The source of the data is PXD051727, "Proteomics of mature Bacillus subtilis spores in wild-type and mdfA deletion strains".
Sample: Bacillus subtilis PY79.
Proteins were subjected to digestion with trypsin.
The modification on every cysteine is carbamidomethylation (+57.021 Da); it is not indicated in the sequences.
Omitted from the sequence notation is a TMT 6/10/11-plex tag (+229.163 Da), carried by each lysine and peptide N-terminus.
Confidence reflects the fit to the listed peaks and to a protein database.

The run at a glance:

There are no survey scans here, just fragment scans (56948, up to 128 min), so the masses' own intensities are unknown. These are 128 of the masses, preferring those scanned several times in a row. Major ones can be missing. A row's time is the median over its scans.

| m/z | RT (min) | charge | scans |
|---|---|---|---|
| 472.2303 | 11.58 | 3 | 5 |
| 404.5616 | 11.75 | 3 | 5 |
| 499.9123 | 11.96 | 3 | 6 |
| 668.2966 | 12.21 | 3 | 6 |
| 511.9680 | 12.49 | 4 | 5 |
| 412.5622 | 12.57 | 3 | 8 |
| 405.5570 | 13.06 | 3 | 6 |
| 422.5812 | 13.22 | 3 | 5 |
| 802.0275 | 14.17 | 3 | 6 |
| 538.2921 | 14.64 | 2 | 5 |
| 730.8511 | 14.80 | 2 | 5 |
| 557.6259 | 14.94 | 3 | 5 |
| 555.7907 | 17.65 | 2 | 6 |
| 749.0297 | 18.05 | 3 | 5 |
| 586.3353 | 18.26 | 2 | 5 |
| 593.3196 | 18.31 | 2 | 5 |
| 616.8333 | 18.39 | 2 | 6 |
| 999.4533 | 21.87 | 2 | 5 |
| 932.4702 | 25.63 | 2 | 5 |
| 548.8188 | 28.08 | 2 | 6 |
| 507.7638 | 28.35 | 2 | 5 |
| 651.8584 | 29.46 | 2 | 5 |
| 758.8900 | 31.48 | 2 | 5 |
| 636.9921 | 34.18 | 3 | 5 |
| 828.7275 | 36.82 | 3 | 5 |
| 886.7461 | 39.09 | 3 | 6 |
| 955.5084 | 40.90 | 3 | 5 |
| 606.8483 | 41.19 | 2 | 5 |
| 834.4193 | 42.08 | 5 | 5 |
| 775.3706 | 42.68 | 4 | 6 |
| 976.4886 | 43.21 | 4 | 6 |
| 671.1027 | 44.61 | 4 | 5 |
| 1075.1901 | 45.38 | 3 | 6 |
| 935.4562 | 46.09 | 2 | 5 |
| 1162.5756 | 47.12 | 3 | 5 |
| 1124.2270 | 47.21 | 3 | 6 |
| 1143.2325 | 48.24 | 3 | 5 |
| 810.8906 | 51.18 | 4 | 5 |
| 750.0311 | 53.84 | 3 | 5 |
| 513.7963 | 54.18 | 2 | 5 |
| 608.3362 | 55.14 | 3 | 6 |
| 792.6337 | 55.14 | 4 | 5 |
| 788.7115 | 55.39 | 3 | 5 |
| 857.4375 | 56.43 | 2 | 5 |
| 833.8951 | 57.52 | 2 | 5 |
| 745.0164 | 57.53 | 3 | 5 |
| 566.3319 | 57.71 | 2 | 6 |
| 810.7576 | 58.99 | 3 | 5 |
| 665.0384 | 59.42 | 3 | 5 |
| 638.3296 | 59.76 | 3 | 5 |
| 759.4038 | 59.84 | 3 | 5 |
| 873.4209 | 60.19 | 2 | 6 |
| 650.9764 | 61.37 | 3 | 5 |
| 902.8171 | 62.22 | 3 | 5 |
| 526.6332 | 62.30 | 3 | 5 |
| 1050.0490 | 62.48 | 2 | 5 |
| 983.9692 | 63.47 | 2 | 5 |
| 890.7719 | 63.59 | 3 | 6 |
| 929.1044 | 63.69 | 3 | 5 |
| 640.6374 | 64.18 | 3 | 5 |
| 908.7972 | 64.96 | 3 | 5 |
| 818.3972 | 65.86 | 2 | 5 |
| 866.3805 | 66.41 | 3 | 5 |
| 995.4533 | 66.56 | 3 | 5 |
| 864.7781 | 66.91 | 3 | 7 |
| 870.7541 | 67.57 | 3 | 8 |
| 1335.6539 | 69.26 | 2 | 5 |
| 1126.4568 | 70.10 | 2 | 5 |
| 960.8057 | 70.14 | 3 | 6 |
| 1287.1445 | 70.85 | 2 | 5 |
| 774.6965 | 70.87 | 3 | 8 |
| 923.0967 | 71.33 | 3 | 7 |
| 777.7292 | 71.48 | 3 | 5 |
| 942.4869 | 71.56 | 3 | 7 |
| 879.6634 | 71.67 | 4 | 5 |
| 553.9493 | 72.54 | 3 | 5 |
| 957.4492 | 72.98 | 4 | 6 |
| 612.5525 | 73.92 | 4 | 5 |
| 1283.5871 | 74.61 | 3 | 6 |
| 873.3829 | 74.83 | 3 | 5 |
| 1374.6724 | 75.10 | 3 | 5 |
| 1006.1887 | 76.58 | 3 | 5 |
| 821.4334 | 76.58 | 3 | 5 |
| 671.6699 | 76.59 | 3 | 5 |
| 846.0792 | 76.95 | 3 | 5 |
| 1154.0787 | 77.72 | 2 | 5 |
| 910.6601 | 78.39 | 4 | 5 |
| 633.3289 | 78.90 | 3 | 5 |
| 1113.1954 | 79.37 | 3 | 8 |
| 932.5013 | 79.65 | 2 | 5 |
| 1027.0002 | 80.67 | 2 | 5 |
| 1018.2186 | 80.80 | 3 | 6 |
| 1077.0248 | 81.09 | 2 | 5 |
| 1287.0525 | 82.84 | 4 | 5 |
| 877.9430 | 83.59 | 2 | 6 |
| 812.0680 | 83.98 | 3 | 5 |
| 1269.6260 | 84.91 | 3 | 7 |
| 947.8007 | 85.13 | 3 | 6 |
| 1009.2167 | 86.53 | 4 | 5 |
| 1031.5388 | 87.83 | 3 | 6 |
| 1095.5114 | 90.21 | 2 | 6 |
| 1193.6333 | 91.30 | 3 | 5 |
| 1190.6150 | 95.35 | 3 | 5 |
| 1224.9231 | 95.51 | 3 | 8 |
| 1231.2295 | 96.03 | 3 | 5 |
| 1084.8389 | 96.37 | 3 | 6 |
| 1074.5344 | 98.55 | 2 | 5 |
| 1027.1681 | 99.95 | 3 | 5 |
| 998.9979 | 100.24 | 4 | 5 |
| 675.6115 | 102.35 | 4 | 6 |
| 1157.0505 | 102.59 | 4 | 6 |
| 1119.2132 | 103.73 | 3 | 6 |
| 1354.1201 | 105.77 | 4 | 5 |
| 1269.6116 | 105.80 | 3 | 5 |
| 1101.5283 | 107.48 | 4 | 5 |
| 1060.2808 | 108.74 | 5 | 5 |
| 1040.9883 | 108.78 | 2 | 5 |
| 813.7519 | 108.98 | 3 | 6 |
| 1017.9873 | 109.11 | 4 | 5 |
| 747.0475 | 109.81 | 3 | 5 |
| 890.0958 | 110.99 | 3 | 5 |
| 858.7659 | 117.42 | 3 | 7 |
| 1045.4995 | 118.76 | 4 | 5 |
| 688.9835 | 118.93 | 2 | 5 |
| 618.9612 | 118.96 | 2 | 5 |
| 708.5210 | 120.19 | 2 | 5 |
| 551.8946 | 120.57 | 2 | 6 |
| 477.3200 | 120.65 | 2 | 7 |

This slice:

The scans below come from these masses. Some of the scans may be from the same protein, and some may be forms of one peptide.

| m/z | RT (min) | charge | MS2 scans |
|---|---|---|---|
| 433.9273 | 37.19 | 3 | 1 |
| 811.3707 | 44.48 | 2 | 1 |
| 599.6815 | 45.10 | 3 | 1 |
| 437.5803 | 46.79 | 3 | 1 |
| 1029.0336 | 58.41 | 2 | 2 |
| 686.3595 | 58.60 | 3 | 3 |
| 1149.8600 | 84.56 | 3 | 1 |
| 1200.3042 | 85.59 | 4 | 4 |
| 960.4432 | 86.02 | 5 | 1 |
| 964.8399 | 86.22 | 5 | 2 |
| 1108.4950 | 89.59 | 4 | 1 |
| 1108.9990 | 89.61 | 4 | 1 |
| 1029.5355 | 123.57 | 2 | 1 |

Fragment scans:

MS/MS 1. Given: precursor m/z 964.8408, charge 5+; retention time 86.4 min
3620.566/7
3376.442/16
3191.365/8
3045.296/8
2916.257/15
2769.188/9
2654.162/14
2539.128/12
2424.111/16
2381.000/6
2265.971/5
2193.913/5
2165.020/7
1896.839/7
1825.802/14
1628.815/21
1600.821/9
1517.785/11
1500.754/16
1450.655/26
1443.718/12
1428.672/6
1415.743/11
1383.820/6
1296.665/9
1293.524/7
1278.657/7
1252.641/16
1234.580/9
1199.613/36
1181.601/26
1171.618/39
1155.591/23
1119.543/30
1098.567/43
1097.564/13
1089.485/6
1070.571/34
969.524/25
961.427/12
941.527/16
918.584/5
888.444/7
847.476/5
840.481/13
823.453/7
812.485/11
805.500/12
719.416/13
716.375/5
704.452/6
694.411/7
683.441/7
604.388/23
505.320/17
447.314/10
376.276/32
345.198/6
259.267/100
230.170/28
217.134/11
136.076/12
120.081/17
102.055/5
Matched peaks: 376.276 -> y1; 505.320 -> y2; 604.388 -> y3; 719.416 -> y4; 847.476 -> y5; 1097.564 -> y7; 1234.580 -> y8; 1450.655 -> y10; 1825.802 -> y13; 1896.839 -> y14; 2424.111 -> y18; 2539.128 -> y19; 2654.162 -> y20; 2769.188 -> y21; 2916.257 -> y22; 3045.296 -> y23; 345.198 -> b1; 840.481 -> b5; 969.524 -> b6; 1098.567 -> b7; 1199.613 -> b8; 1296.665 -> b9; 1500.754 -> b11; 1628.815 -> b12; 888.444 -> b13 2+; 694.411 -> b4-NH3; 823.453 -> b5-NH3; 1181.601 -> b8-H2O; 1278.657 -> b9-H2O; 812.485 -> a5; 941.527 -> a6; 1070.571 -> a7; 1171.618 -> a8; 1600.821 -> a12; 961.427 -> precursor-NH3 5+; 102.055 -> imm(E); 120.081 -> imm(F); 136.076 -> imm(Y); 230.170 -> tag ion
Possible peptides: {"DRPIEEETPFGQFEFDDDEEIRAPYDSEDSYQDVEK plus a sodium ion in place of a proton (+21.982 Da), site not determined": "fairly high, 90%"}
From: Uncharacterized protein YteA (yteA, P42408)

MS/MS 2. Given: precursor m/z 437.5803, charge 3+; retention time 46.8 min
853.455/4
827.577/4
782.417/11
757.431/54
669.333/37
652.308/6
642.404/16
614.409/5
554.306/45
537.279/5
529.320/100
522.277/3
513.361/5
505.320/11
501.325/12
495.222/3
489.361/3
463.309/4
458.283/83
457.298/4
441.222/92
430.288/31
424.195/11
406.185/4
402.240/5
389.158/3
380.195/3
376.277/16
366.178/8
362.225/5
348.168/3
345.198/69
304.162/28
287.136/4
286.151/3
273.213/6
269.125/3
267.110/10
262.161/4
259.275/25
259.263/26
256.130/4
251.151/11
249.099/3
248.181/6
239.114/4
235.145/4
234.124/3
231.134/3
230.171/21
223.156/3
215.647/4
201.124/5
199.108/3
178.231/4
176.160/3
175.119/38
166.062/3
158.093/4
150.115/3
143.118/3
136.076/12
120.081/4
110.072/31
Matched peaks: 175.119 -> y1; 304.162 -> y2; 441.222 -> y3; 554.306 -> y4; 669.333 -> y5; 782.417 -> y6; 853.455 -> y7; 345.198 -> b1; 458.283 -> b2; 529.320 -> b3; 642.404 -> b4; 757.431 -> b5; 158.093 -> y1-NH3; 286.151 -> y2-H2O; 287.136 -> y2-NH3; 424.195 -> y3-NH3; 537.279 -> y4-NH3; 652.308 -> y5-NH3; 430.288 -> a2; 501.325 -> a3; 614.409 -> a4; 223.156 -> LH-CO internal; 239.114 -> HE-CO internal; 249.099 -> HE-H2O internal; 251.151 -> LH internal; 267.110 -> HE internal; 366.178 -> DLH internal; 380.195 -> LHE internal; 495.222 -> DLHE internal; 110.072 -> imm(H); 230.171 -> tag ion
Possible peptides: {"DIALDLHER": "high, 99%"}
From: Uncharacterized protein YteA (yteA, P42408)

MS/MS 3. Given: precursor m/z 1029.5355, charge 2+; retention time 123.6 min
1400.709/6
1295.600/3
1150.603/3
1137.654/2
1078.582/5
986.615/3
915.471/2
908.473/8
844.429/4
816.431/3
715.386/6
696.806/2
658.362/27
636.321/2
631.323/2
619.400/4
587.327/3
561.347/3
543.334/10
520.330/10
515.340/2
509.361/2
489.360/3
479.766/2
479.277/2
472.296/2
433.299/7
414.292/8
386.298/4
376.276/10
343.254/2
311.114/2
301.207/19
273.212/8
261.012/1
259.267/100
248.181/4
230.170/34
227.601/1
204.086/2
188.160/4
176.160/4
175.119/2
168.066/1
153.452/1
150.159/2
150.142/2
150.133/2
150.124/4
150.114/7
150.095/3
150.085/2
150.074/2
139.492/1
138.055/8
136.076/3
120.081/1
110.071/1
Matched peaks: 376.276 -> y1; 433.299 -> y2; 520.330 -> y3; 619.400 -> y4; 908.473 -> y6; 1078.582 -> y8; 301.207 -> b1; 414.292 -> b2; 543.334 -> b3; 658.362 -> b4; 715.386 -> b5; 816.431 -> b6; 273.212 -> a1; 386.298 -> a2; 515.340 -> a3; 136.076 -> imm(Y); 230.170 -> tag ion
Possible peptides: {"AIEN[Deamidated]GTYGICEVSGK isolated at M+1": "fairly high, 90%"}
From: Uncharacterized protein YteA (yteA, P42408)

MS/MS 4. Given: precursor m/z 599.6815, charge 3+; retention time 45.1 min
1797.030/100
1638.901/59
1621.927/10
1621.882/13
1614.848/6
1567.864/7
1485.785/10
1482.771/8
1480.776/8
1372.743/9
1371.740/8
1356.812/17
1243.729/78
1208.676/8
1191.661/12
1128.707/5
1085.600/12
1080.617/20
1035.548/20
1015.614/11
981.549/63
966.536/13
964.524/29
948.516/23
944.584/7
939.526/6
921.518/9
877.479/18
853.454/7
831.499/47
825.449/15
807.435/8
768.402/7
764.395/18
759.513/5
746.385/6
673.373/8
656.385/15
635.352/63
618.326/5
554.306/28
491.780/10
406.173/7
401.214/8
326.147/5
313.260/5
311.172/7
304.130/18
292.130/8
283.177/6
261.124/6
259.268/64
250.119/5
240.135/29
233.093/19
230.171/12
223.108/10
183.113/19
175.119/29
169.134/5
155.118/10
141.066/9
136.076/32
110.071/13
Compared with scan 2, the neutral mass is about 486.30 Da heavier. Recurring here: that scan's y1, y4 and y7. Shifted by that mass: that scan's b1 to 831.499 (b3 here), b2 to 944.584 (b4 here), b3 to 1015.614 (b5 here), b4 to 1128.707 (b6 here), b5 to 1243.729 (b7 here).
Matched peaks: 175.119 -> y1; 554.306 -> y4; 853.454 -> y7; 966.536 -> y8; 831.499 -> b3; 944.584 -> b4; 1015.614 -> b5; 1128.707 -> b6; 1243.729 -> b7; 1356.812 -> b8; 1797.030 -> precursor; 110.071 -> imm(H); 230.171 -> tag ion
Possible peptides: {"EKDIALDLHER": "high, 99%"}
From: Uncharacterized protein YteA (yteA, P42408)

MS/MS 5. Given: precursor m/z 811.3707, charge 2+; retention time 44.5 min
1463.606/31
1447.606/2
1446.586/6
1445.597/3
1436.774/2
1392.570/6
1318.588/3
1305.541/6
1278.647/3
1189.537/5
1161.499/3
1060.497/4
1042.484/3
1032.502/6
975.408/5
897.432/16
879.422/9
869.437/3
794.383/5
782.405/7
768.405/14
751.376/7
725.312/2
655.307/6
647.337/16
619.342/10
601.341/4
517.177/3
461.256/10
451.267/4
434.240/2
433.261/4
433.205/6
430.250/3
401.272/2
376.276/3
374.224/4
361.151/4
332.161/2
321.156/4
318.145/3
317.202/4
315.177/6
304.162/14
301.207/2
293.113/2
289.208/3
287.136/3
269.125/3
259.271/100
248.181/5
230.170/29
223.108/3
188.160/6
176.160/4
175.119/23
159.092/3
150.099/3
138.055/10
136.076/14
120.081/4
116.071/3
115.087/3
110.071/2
Matched peaks: 175.119 -> y1; 304.162 -> y2; 433.205 -> y3; 725.312 -> y5; 975.408 -> y7; 1305.541 -> y10; 317.202 -> b1; 374.224 -> b2; 461.256 -> b3; 647.337 -> b4; 897.432 -> b6; 1060.497 -> b7; 1189.537 -> b8; 1318.588 -> b9; 287.136 -> y2-NH3; 879.422 -> b6-H2O; 1042.484 -> b7-H2O; 289.208 -> a1; 433.261 -> a3; 619.342 -> a4; 869.437 -> a6; 1032.502 -> a7; 136.076 -> imm(Y); 159.092 -> imm(W); 230.170 -> tag ion
Possible peptides: {"SGSWYSYEEER": "high, 99%"}
From: Protein RecA (recA, P16971)

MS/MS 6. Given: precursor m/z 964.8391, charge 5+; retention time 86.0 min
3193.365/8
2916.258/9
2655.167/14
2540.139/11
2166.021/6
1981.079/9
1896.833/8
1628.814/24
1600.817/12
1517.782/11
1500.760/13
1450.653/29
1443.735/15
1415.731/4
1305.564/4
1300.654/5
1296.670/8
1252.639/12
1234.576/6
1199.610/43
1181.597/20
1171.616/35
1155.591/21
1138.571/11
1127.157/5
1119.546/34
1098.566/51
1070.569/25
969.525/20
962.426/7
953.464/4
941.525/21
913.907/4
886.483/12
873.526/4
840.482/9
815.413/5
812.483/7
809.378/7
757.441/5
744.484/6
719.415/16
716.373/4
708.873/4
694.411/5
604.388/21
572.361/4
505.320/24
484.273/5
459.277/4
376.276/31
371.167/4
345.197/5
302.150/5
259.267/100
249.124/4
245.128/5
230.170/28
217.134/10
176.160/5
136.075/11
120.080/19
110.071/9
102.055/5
The same precursor as scan 1 and at about the same time. Shared peaks include scan 1's y1, y2, y3, y4, y8, y10, y14 and y22.
Matched peaks: 376.276 -> y1; 505.320 -> y2; 604.388 -> y3; 719.415 -> y4; 1234.576 -> y8; 1450.653 -> y10; 1896.833 -> y14; 2166.021 -> y16; 2916.258 -> y22; 345.197 -> b1; 840.482 -> b5; 969.525 -> b6; 1098.566 -> b7; 1199.610 -> b8; 1296.670 -> b9; 1443.735 -> b10; 1500.760 -> b11; 1628.814 -> b12; 2655.167 -> b20; 484.273 -> b2-NH3; 694.411 -> b4-NH3; 1181.597 -> b8-H2O; 812.483 -> a5; 941.525 -> a6; 1070.569 -> a7; 1171.616 -> a8; 1415.731 -> a10; 1600.817 -> a12; 217.134 -> PF-CO internal; 245.128 -> PF internal; 302.150 -> PFG internal; 102.055 -> imm(E); 120.080 -> imm(F); 136.075 -> imm(Y); 230.170 -> tag ion
Possible peptides: {"DRPIEEETPFGQFEFDDDEEIRAPYDSEDSYQDVEK plus a sodium ion in place of a proton (+21.982 Da), site not determined": "fairly high, 90%"}
From: Uncharacterized protein YteA (yteA, P42408)

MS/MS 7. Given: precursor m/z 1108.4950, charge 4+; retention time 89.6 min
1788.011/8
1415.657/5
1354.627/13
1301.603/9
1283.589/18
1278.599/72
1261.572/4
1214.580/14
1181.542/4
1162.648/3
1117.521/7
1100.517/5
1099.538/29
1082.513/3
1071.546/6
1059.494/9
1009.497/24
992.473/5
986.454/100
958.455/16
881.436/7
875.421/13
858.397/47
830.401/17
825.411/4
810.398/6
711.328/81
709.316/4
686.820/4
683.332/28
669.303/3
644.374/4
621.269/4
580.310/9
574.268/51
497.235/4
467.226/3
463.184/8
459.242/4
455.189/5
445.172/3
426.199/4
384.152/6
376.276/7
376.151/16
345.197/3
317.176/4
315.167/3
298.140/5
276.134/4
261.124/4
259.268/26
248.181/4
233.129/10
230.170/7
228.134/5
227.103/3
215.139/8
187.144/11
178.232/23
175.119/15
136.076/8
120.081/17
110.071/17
Matched peaks: 175.119 -> y1; 467.226 -> y3; 580.310 -> y4; 810.398 -> y6; 881.436 -> y7; 1009.497 -> y8; 1181.542 -> y10; 1278.599 -> y11; 1415.657 -> y12; 345.197 -> b1; 459.242 -> b2; 574.268 -> b3; 711.328 -> b4; 858.397 -> b5; 986.454 -> b6; 1099.538 -> b7; 992.473 -> y8-NH3; 1261.572 -> y11-NH3; 1082.513 -> b7-NH3; 1283.589 -> b9-NH3; 1354.627 -> b10-NH3; 683.332 -> a4; 830.401 -> a5; 958.455 -> a6; 1071.546 -> a7; 228.134 -> LN internal; 233.129 -> PY-CO internal; 261.124 -> PY internal; 276.134 -> FQ internal; 315.167 -> LNS internal; 376.151 -> PYD internal; 463.184 -> PYDS internal; 110.071 -> imm(H); 120.081 -> imm(F); 136.076 -> imm(Y); 230.170 -> tag ion
Possible peptides: {"DNDHFQLNSAFPYDSWGELSAYDNHPGDQATELYER": "fairly high, 90%"}
From: Uncharacterized protein YteA (yteA, P42408)

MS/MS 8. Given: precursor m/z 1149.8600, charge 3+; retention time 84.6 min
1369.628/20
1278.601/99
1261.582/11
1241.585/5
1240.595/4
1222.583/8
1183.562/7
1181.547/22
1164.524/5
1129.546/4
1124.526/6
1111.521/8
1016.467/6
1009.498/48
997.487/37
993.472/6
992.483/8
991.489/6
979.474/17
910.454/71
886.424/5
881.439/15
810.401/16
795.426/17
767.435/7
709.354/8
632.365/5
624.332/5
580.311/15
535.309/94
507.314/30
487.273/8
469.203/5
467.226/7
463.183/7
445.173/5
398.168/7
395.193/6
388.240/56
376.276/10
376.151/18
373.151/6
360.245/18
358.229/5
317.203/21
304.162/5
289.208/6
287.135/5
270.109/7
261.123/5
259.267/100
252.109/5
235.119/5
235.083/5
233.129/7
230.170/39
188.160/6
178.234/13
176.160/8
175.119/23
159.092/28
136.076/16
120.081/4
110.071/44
Against scan 7, this peptide measures about 983.39 Da lighter. The peaks in common include that scan's y1, y3, y4, y6, y7, y8, y10 and y11.
Matched peaks: 175.119 -> y1; 304.162 -> y2; 467.226 -> y3; 580.311 -> y4; 709.354 -> y5; 810.401 -> y6; 881.439 -> y7; 1009.498 -> y8; 1124.526 -> y9; 1181.547 -> y10; 1278.601 -> y11; 317.203 -> b1; 388.240 -> b2; 535.309 -> b3; 632.365 -> b4; 795.426 -> b5; 910.454 -> b6; 997.487 -> b7; 1183.562 -> b8; 1240.595 -> b9; 1369.628 -> b10; 287.135 -> y2-NH3; 991.489 -> y8-H2O; 1164.524 -> y10-NH3; 1261.582 -> y11-NH3; 979.474 -> b7-H2O; 1222.583 -> b9-H2O; 289.208 -> a1; 360.245 -> a2; 507.314 -> a3; 767.435 -> a5; 233.129 -> PY-CO internal; 235.119 -> HP internal; 252.109 -> NH internal; 261.123 -> PY internal; 270.109 -> PGD internal; 373.151 -> WGE internal; 376.151 -> PYD internal; 398.168 -> PGDQ internal; 463.183 -> PYDS internal; 469.203 -> PGDQA internal; 110.071 -> imm(H); 120.081 -> imm(F); 136.076 -> imm(Y); 159.092 -> imm(W); 230.170 -> tag ion
Possible peptides: {"SAFPYDSWGELSAYDNHPGDQATELYER": "high, 99%"}
From: Uncharacterized protein YteA (yteA, P42408)

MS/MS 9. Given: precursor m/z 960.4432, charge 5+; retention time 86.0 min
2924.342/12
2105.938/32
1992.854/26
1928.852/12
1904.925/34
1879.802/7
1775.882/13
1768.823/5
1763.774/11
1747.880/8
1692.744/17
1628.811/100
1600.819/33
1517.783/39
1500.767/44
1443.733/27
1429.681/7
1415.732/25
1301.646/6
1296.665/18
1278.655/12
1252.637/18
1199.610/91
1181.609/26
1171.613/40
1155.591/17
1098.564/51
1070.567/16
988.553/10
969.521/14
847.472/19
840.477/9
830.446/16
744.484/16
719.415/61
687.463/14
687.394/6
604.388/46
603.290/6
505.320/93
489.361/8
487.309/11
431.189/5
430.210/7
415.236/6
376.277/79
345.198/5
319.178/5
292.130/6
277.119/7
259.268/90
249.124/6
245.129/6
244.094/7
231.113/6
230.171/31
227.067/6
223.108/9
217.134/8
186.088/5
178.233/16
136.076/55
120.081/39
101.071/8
Relative to scan 6, this peptide measures about 21.98 Da lighter. The peaks in common include that scan's b9, b10, b11, b12, y1, y2, y3 and y4.
Matched peaks: 376.277 -> y1; 505.320 -> y2; 604.388 -> y3; 719.415 -> y4; 847.472 -> y5; 345.198 -> b1; 840.477 -> b5; 969.521 -> b6; 1098.564 -> b7; 1199.610 -> b8; 1296.665 -> b9; 1443.733 -> b10; 1500.767 -> b11; 1628.811 -> b12; 1775.882 -> b13; 1904.925 -> b14; 2924.342 -> b22; 487.309 -> y2-H2O; 830.446 -> y5-NH3; 415.236 -> y5-H2O 2+; 1181.609 -> b8-H2O; 1278.655 -> b9-H2O; 1070.567 -> a7; 1171.613 -> a8; 1415.732 -> a10; 1600.819 -> a12; 1747.880 -> a13; 186.088 -> GQ internal; 217.134 -> PF-CO internal; 244.094 -> QD internal; 245.129 -> PF internal; 249.124 -> FE-CO internal; 277.119 -> FE internal; 292.130 -> YQ internal; 430.210 -> PFGQ internal; 101.071 -> imm(Q); 120.081 -> imm(F); 136.076 -> imm(Y); 230.171 -> tag ion
Possible peptides: {"DRPIEEETPFGQFEFDDDEEIRAPYDSEDSYQDVEK": "fairly high, 90%"}
From: Uncharacterized protein YteA (yteA, P42408)

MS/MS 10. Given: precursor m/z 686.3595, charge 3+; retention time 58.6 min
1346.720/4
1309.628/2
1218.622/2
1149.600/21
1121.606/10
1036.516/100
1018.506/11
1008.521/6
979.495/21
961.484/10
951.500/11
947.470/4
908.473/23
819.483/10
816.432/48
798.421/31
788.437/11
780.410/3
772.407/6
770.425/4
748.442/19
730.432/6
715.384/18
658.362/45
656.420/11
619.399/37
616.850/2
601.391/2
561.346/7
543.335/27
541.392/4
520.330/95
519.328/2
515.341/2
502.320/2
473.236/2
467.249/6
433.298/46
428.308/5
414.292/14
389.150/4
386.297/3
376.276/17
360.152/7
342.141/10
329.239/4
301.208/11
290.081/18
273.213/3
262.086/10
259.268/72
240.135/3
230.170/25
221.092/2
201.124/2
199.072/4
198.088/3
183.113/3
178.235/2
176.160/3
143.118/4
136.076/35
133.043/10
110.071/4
Matched peaks: 376.276 -> y1; 433.298 -> y2; 520.330 -> y3; 619.399 -> y4; 748.442 -> y5; 908.473 -> y6; 301.208 -> b1; 414.292 -> b2; 543.335 -> b3; 658.362 -> b4; 715.384 -> b5; 816.432 -> b6; 979.495 -> b7; 1036.516 -> b8; 1149.600 -> b9; 1309.628 -> b10; 502.320 -> y3-H2O; 601.391 -> y4-H2O; 730.432 -> y5-H2O; 798.421 -> b6-H2O; 961.484 -> b7-H2O; 1018.506 -> b8-H2O; 273.213 -> a1; 386.297 -> a2; 515.341 -> a3; 788.437 -> a6; 951.500 -> a7; 1008.521 -> a8; 1121.606 -> a9; 221.092 -> YG internal; 262.086 -> CE-CO internal; 290.081 -> CE internal; 389.150 -> CEV internal; 133.043 -> imm(C(cam)); 136.076 -> imm(Y); 230.170 -> tag ion
Possible peptides: {"AIEN[Deamidated]GTYGICEVSGK": "high, 99%"}
From: Uncharacterized protein YteA (yteA, P42408)

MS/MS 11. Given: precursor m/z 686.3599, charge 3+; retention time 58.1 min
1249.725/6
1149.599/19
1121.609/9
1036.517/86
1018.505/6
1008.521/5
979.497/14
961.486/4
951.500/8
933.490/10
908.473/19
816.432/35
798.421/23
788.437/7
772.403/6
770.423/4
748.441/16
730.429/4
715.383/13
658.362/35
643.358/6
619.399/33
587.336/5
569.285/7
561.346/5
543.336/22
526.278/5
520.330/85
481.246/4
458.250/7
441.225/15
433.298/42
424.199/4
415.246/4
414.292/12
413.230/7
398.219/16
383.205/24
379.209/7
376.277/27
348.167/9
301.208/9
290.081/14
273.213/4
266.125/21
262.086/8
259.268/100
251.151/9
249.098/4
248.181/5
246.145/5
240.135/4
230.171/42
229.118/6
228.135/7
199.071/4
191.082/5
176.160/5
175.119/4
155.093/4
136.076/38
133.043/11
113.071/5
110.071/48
The same precursor as scan 10. Recurring here: scan 10's b8, b9, y1, y2, y3, y4, y5 and y6.
Matched peaks: 376.277 -> y1; 433.298 -> y2; 520.330 -> y3; 619.399 -> y4; 748.441 -> y5; 908.473 -> y6; 301.208 -> b1; 414.292 -> b2; 543.336 -> b3; 658.362 -> b4; 715.383 -> b5; 816.432 -> b6; 979.497 -> b7; 1036.517 -> b8; 1149.599 -> b9; 730.429 -> y5-H2O; 798.421 -> b6-H2O; 961.486 -> b7-H2O; 1018.505 -> b8-H2O; 273.213 -> a1; 788.437 -> a6; 951.500 -> a7; 1008.521 -> a8; 1121.609 -> a9; 229.118 -> EV internal; 262.086 -> CE-CO internal; 290.081 -> CE internal; 133.043 -> imm(C(cam)); 136.076 -> imm(Y); 230.171 -> tag ion
Possible peptides: {"AIEN[Deamidated]GTYGICEVSGK": "high, 99%"}
From: Uncharacterized protein YteA (yteA, P42408)

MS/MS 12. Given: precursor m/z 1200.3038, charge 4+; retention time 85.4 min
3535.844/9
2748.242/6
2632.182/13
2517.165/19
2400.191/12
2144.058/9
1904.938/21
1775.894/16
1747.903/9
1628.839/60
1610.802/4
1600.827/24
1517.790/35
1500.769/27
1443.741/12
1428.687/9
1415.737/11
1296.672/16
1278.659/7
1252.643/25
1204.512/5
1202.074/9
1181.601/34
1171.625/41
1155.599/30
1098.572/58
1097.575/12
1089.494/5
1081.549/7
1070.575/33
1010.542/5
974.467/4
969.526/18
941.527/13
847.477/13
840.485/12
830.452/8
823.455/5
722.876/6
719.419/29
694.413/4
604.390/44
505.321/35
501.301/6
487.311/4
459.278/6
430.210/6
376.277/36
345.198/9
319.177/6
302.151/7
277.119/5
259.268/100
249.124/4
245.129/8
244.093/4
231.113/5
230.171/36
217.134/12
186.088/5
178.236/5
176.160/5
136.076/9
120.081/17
The same neutral mass as scan 9, at another charge. Shared peaks include that scan's b11, b13, b14, y1, y2, y3, y4 and y5.
Matched peaks: 376.277 -> y1; 505.321 -> y2; 604.390 -> y3; 719.419 -> y4; 847.477 -> y5; 1010.542 -> y6; 1097.575 -> y7; 1428.687 -> y10; 2144.058 -> y16; 2517.165 -> y19; 2632.182 -> y20; 345.198 -> b1; 501.301 -> b2; 840.485 -> b5; 969.526 -> b6; 1098.572 -> b7; 1296.672 -> b9; 1443.741 -> b10; 1500.769 -> b11; 1775.894 -> b13; 1904.938 -> b14; 487.311 -> y2-H2O; 830.452 -> y5-NH3; 694.413 -> b4-NH3; 823.455 -> b5-NH3; 1081.549 -> b7-NH3; 1181.601 -> b8-H2O; 1278.659 -> b9-H2O; 1610.802 -> b12-H2O; 941.527 -> a6; 1070.575 -> a7; 1415.737 -> a10; 1747.903 -> a13; 186.088 -> GQ internal; 217.134 -> PF-CO internal; 244.093 -> QD internal; 245.129 -> PF internal; 249.124 -> FE-CO internal; 277.119 -> FE internal; 302.151 -> PFG internal; 430.210 -> PFGQ internal; 120.081 -> imm(F); 136.076 -> imm(Y); 230.171 -> tag ion
Possible peptides: {"DRPIEEETPFGQFEFDDDEEIRAPYDSEDSYQDVEK": "high, 99%"}
From: Uncharacterized protein YteA (yteA, P42408)

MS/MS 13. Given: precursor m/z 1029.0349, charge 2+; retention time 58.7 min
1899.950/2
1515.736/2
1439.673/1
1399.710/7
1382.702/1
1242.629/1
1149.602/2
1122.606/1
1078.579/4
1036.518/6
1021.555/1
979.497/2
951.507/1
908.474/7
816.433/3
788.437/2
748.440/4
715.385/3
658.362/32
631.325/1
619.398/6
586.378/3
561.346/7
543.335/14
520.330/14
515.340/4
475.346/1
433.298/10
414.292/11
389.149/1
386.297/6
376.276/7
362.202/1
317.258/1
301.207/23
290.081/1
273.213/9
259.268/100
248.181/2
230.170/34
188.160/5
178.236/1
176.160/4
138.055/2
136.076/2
Same neutral mass as scan 10, at another charge and at about the same time. Recurring here: that scan's b8, b9, y1, y2, y3, y4, y5 and y6.
Matched peaks: 376.276 -> y1; 433.298 -> y2; 520.330 -> y3; 619.398 -> y4; 748.440 -> y5; 908.474 -> y6; 1021.555 -> y7; 1078.579 -> y8; 1399.710 -> y11; 301.207 -> b1; 414.292 -> b2; 543.335 -> b3; 658.362 -> b4; 715.385 -> b5; 816.433 -> b6; 979.497 -> b7; 1036.518 -> b8; 1149.602 -> b9; 273.213 -> a1; 386.297 -> a2; 515.340 -> a3; 788.437 -> a6; 951.507 -> a7; 290.081 -> CE internal; 389.149 -> CEV internal; 136.076 -> imm(Y); 230.170 -> tag ion
Possible peptides: {"AIEN[Deamidated]GTYGICEVSGK": "high, 99%"}
From: Uncharacterized protein YteA (yteA, P42408)

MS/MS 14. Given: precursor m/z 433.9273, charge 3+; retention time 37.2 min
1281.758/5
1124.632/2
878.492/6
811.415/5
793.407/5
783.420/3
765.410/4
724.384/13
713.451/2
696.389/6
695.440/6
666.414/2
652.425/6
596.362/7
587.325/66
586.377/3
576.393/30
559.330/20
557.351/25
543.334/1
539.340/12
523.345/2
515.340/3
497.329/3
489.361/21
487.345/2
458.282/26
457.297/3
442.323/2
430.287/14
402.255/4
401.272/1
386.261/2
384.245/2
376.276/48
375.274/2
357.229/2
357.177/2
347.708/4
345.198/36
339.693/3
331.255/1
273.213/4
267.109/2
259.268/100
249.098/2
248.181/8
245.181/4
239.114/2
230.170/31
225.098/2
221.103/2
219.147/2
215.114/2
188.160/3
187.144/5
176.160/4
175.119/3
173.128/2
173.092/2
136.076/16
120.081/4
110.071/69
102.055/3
Matched peaks: 376.276 -> y1; 489.361 -> y2; 245.181 -> y2 2+; 576.393 -> y3; 713.451 -> y4; 357.229 -> y4 2+; 345.198 -> b1; 458.282 -> b2; 587.325 -> b3; 724.384 -> b4; 811.415 -> b5; 695.440 -> y4-H2O; 793.407 -> b5-H2O; 430.287 -> a2; 559.330 -> a3; 696.389 -> a4; 783.420 -> a5; 225.098 -> HS internal; 239.114 -> EH-CO internal; 249.098 -> EH-H2O internal; 267.109 -> EH internal; 102.055 -> imm(E); 110.071 -> imm(H); 230.170 -> tag ion
Possible peptides: {"DIEHSLK": "high, 99%"}
From: Uncharacterized protein YteA (yteA, P42408)

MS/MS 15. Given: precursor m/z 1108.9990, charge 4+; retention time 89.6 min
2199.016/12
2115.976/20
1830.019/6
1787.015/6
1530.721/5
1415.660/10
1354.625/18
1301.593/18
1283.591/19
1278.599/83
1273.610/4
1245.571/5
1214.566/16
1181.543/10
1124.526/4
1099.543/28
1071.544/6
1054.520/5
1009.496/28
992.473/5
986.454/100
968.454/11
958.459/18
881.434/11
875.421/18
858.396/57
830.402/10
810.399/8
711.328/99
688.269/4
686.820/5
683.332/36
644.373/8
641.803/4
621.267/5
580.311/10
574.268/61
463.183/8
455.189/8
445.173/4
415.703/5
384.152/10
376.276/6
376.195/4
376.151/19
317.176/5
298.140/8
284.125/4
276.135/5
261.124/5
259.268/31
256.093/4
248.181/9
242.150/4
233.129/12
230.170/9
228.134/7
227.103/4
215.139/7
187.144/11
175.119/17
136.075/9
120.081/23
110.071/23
Matched peaks: 175.119 -> y1; 580.311 -> y4; 810.399 -> y6; 881.434 -> y7; 1009.496 -> y8; 1124.526 -> y9; 1181.543 -> y10; 1278.599 -> y11; 1415.660 -> y12; 574.268 -> b3; 711.328 -> b4; 858.396 -> b5; 986.454 -> b6; 1099.543 -> b7; 1214.566 -> b8; 1301.593 -> b9; 686.820 -> b10 2+; 992.473 -> y8-NH3; 968.454 -> b6-H2O; 1283.591 -> b9-H2O; 1354.625 -> b10-H2O; 683.332 -> a4; 830.402 -> a5; 958.459 -> a6; 1071.544 -> a7; 1273.610 -> a9; 233.129 -> PY-CO internal; 242.150 -> QL internal; 261.124 -> PY internal; 276.135 -> FQ internal; 376.151 -> PYD internal; 463.183 -> PYDS internal; 110.071 -> imm(H); 120.081 -> imm(F); 136.075 -> imm(Y); 230.170 -> tag ion
Possible peptides: {"DNDHFQLN[Deamidated]SAFPYDSWGELSAYDNHPGDQATELYER isolated at M+1": "fairly high, 90%"}
From: Uncharacterized protein YteA (yteA, P42408)

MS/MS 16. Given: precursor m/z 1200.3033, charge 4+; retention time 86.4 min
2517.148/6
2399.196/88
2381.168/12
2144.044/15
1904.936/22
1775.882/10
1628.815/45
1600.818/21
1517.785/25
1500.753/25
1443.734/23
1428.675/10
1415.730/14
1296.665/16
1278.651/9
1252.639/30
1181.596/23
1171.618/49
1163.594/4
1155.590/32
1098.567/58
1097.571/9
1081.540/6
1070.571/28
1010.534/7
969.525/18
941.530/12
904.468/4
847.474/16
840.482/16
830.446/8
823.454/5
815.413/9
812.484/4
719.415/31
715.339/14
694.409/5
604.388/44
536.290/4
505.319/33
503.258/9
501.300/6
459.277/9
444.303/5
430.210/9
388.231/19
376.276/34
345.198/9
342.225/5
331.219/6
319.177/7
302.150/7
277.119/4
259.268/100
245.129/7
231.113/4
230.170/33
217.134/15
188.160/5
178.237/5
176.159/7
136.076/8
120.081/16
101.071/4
The same precursor as scan 12. Shared peaks include scan 12's y3, y4, y5, y6, y7, y10, y16 and y19.
Matched peaks: 376.276 -> y1; 505.319 -> y2; 604.388 -> y3; 719.415 -> y4; 847.474 -> y5; 1010.534 -> y6; 1097.571 -> y7; 1428.675 -> y10; 2144.044 -> y16; 2517.148 -> y19; 345.198 -> b1; 501.300 -> b2; 840.482 -> b5; 969.525 -> b6; 1098.567 -> b7; 1296.665 -> b9; 1443.734 -> b10; 1500.753 -> b11; 1628.815 -> b12; 1775.882 -> b13; 1904.936 -> b14; 830.446 -> y5-NH3; 694.409 -> b4-NH3; 823.454 -> b5-NH3; 1081.540 -> b7-NH3; 1181.596 -> b8-H2O; 1278.651 -> b9-H2O; 812.484 -> a5; 941.530 -> a6; 1070.571 -> a7; 1415.730 -> a10; 1600.818 -> a12; 217.134 -> PF-CO internal; 245.129 -> PF internal; 277.119 -> FE internal; 302.150 -> PFG internal; 430.210 -> PFGQ internal; 101.071 -> imm(Q); 120.081 -> imm(F); 136.076 -> imm(Y); 230.170 -> tag ion
Possible peptides: {"DRPIEEETPFGQFEFDDDEEIRAPYDSEDSYQDVEK": "high, 99%"}
From: Uncharacterized protein YteA (yteA, P42408)

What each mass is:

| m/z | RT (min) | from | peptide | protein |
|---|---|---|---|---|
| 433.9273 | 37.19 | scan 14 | DIEHSLK | yteA |
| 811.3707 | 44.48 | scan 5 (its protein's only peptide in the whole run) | SGSWYSYEEER | recA (rests on one peptide) |
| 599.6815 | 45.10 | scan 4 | EKDIALDLHER | yteA |
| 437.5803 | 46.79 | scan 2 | DIALDLHER | yteA |
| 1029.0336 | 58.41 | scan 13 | AIEN[Deamidated]GTYGICEVSGK | yteA |
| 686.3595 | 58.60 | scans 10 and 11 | AIEN[Deamidated]GTYGICEVSGK | yteA |
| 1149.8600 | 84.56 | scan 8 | SAFPYDSWGELSAYDNHPGDQATELYER | yteA |
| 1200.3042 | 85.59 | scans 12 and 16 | DRPIEEETPFGQFEFDDDEEIRAPYDSEDSYQDVEK | yteA |
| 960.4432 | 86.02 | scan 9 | DRPIEEETPFGQFEFDDDEEIRAPYDSEDSYQDVEK | yteA |
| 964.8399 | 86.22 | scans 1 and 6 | DRPIEEETPFGQFEFDDDEEIRAPYDSEDSYQDVEK, carrying a sodium ion in place of a proton (+21.982 Da) at an undetermined site | yteA |
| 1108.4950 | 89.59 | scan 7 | DNDHFQLNSAFPYDSWGELSAYDNHPGDQATELYER | yteA |
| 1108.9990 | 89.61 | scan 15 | DNDHFQLN[Deamidated]SAFPYDSWGELSAYDNHPGDQATELYER isolated at M+1 | yteA |
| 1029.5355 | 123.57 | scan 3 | AIEN[Deamidated]GTYGICEVSGK isolated at M+1 | yteA |

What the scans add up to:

- Scans 1, 2, 3, 4, 6, 7, 8, 9, 10, 11, 12, 13, 14, 15 and 16: 7 peptides of Uncharacterized protein YteA (yteA, P42408). These scans cover residues 27-73, 78-99 and 127-162 of its 239 residues.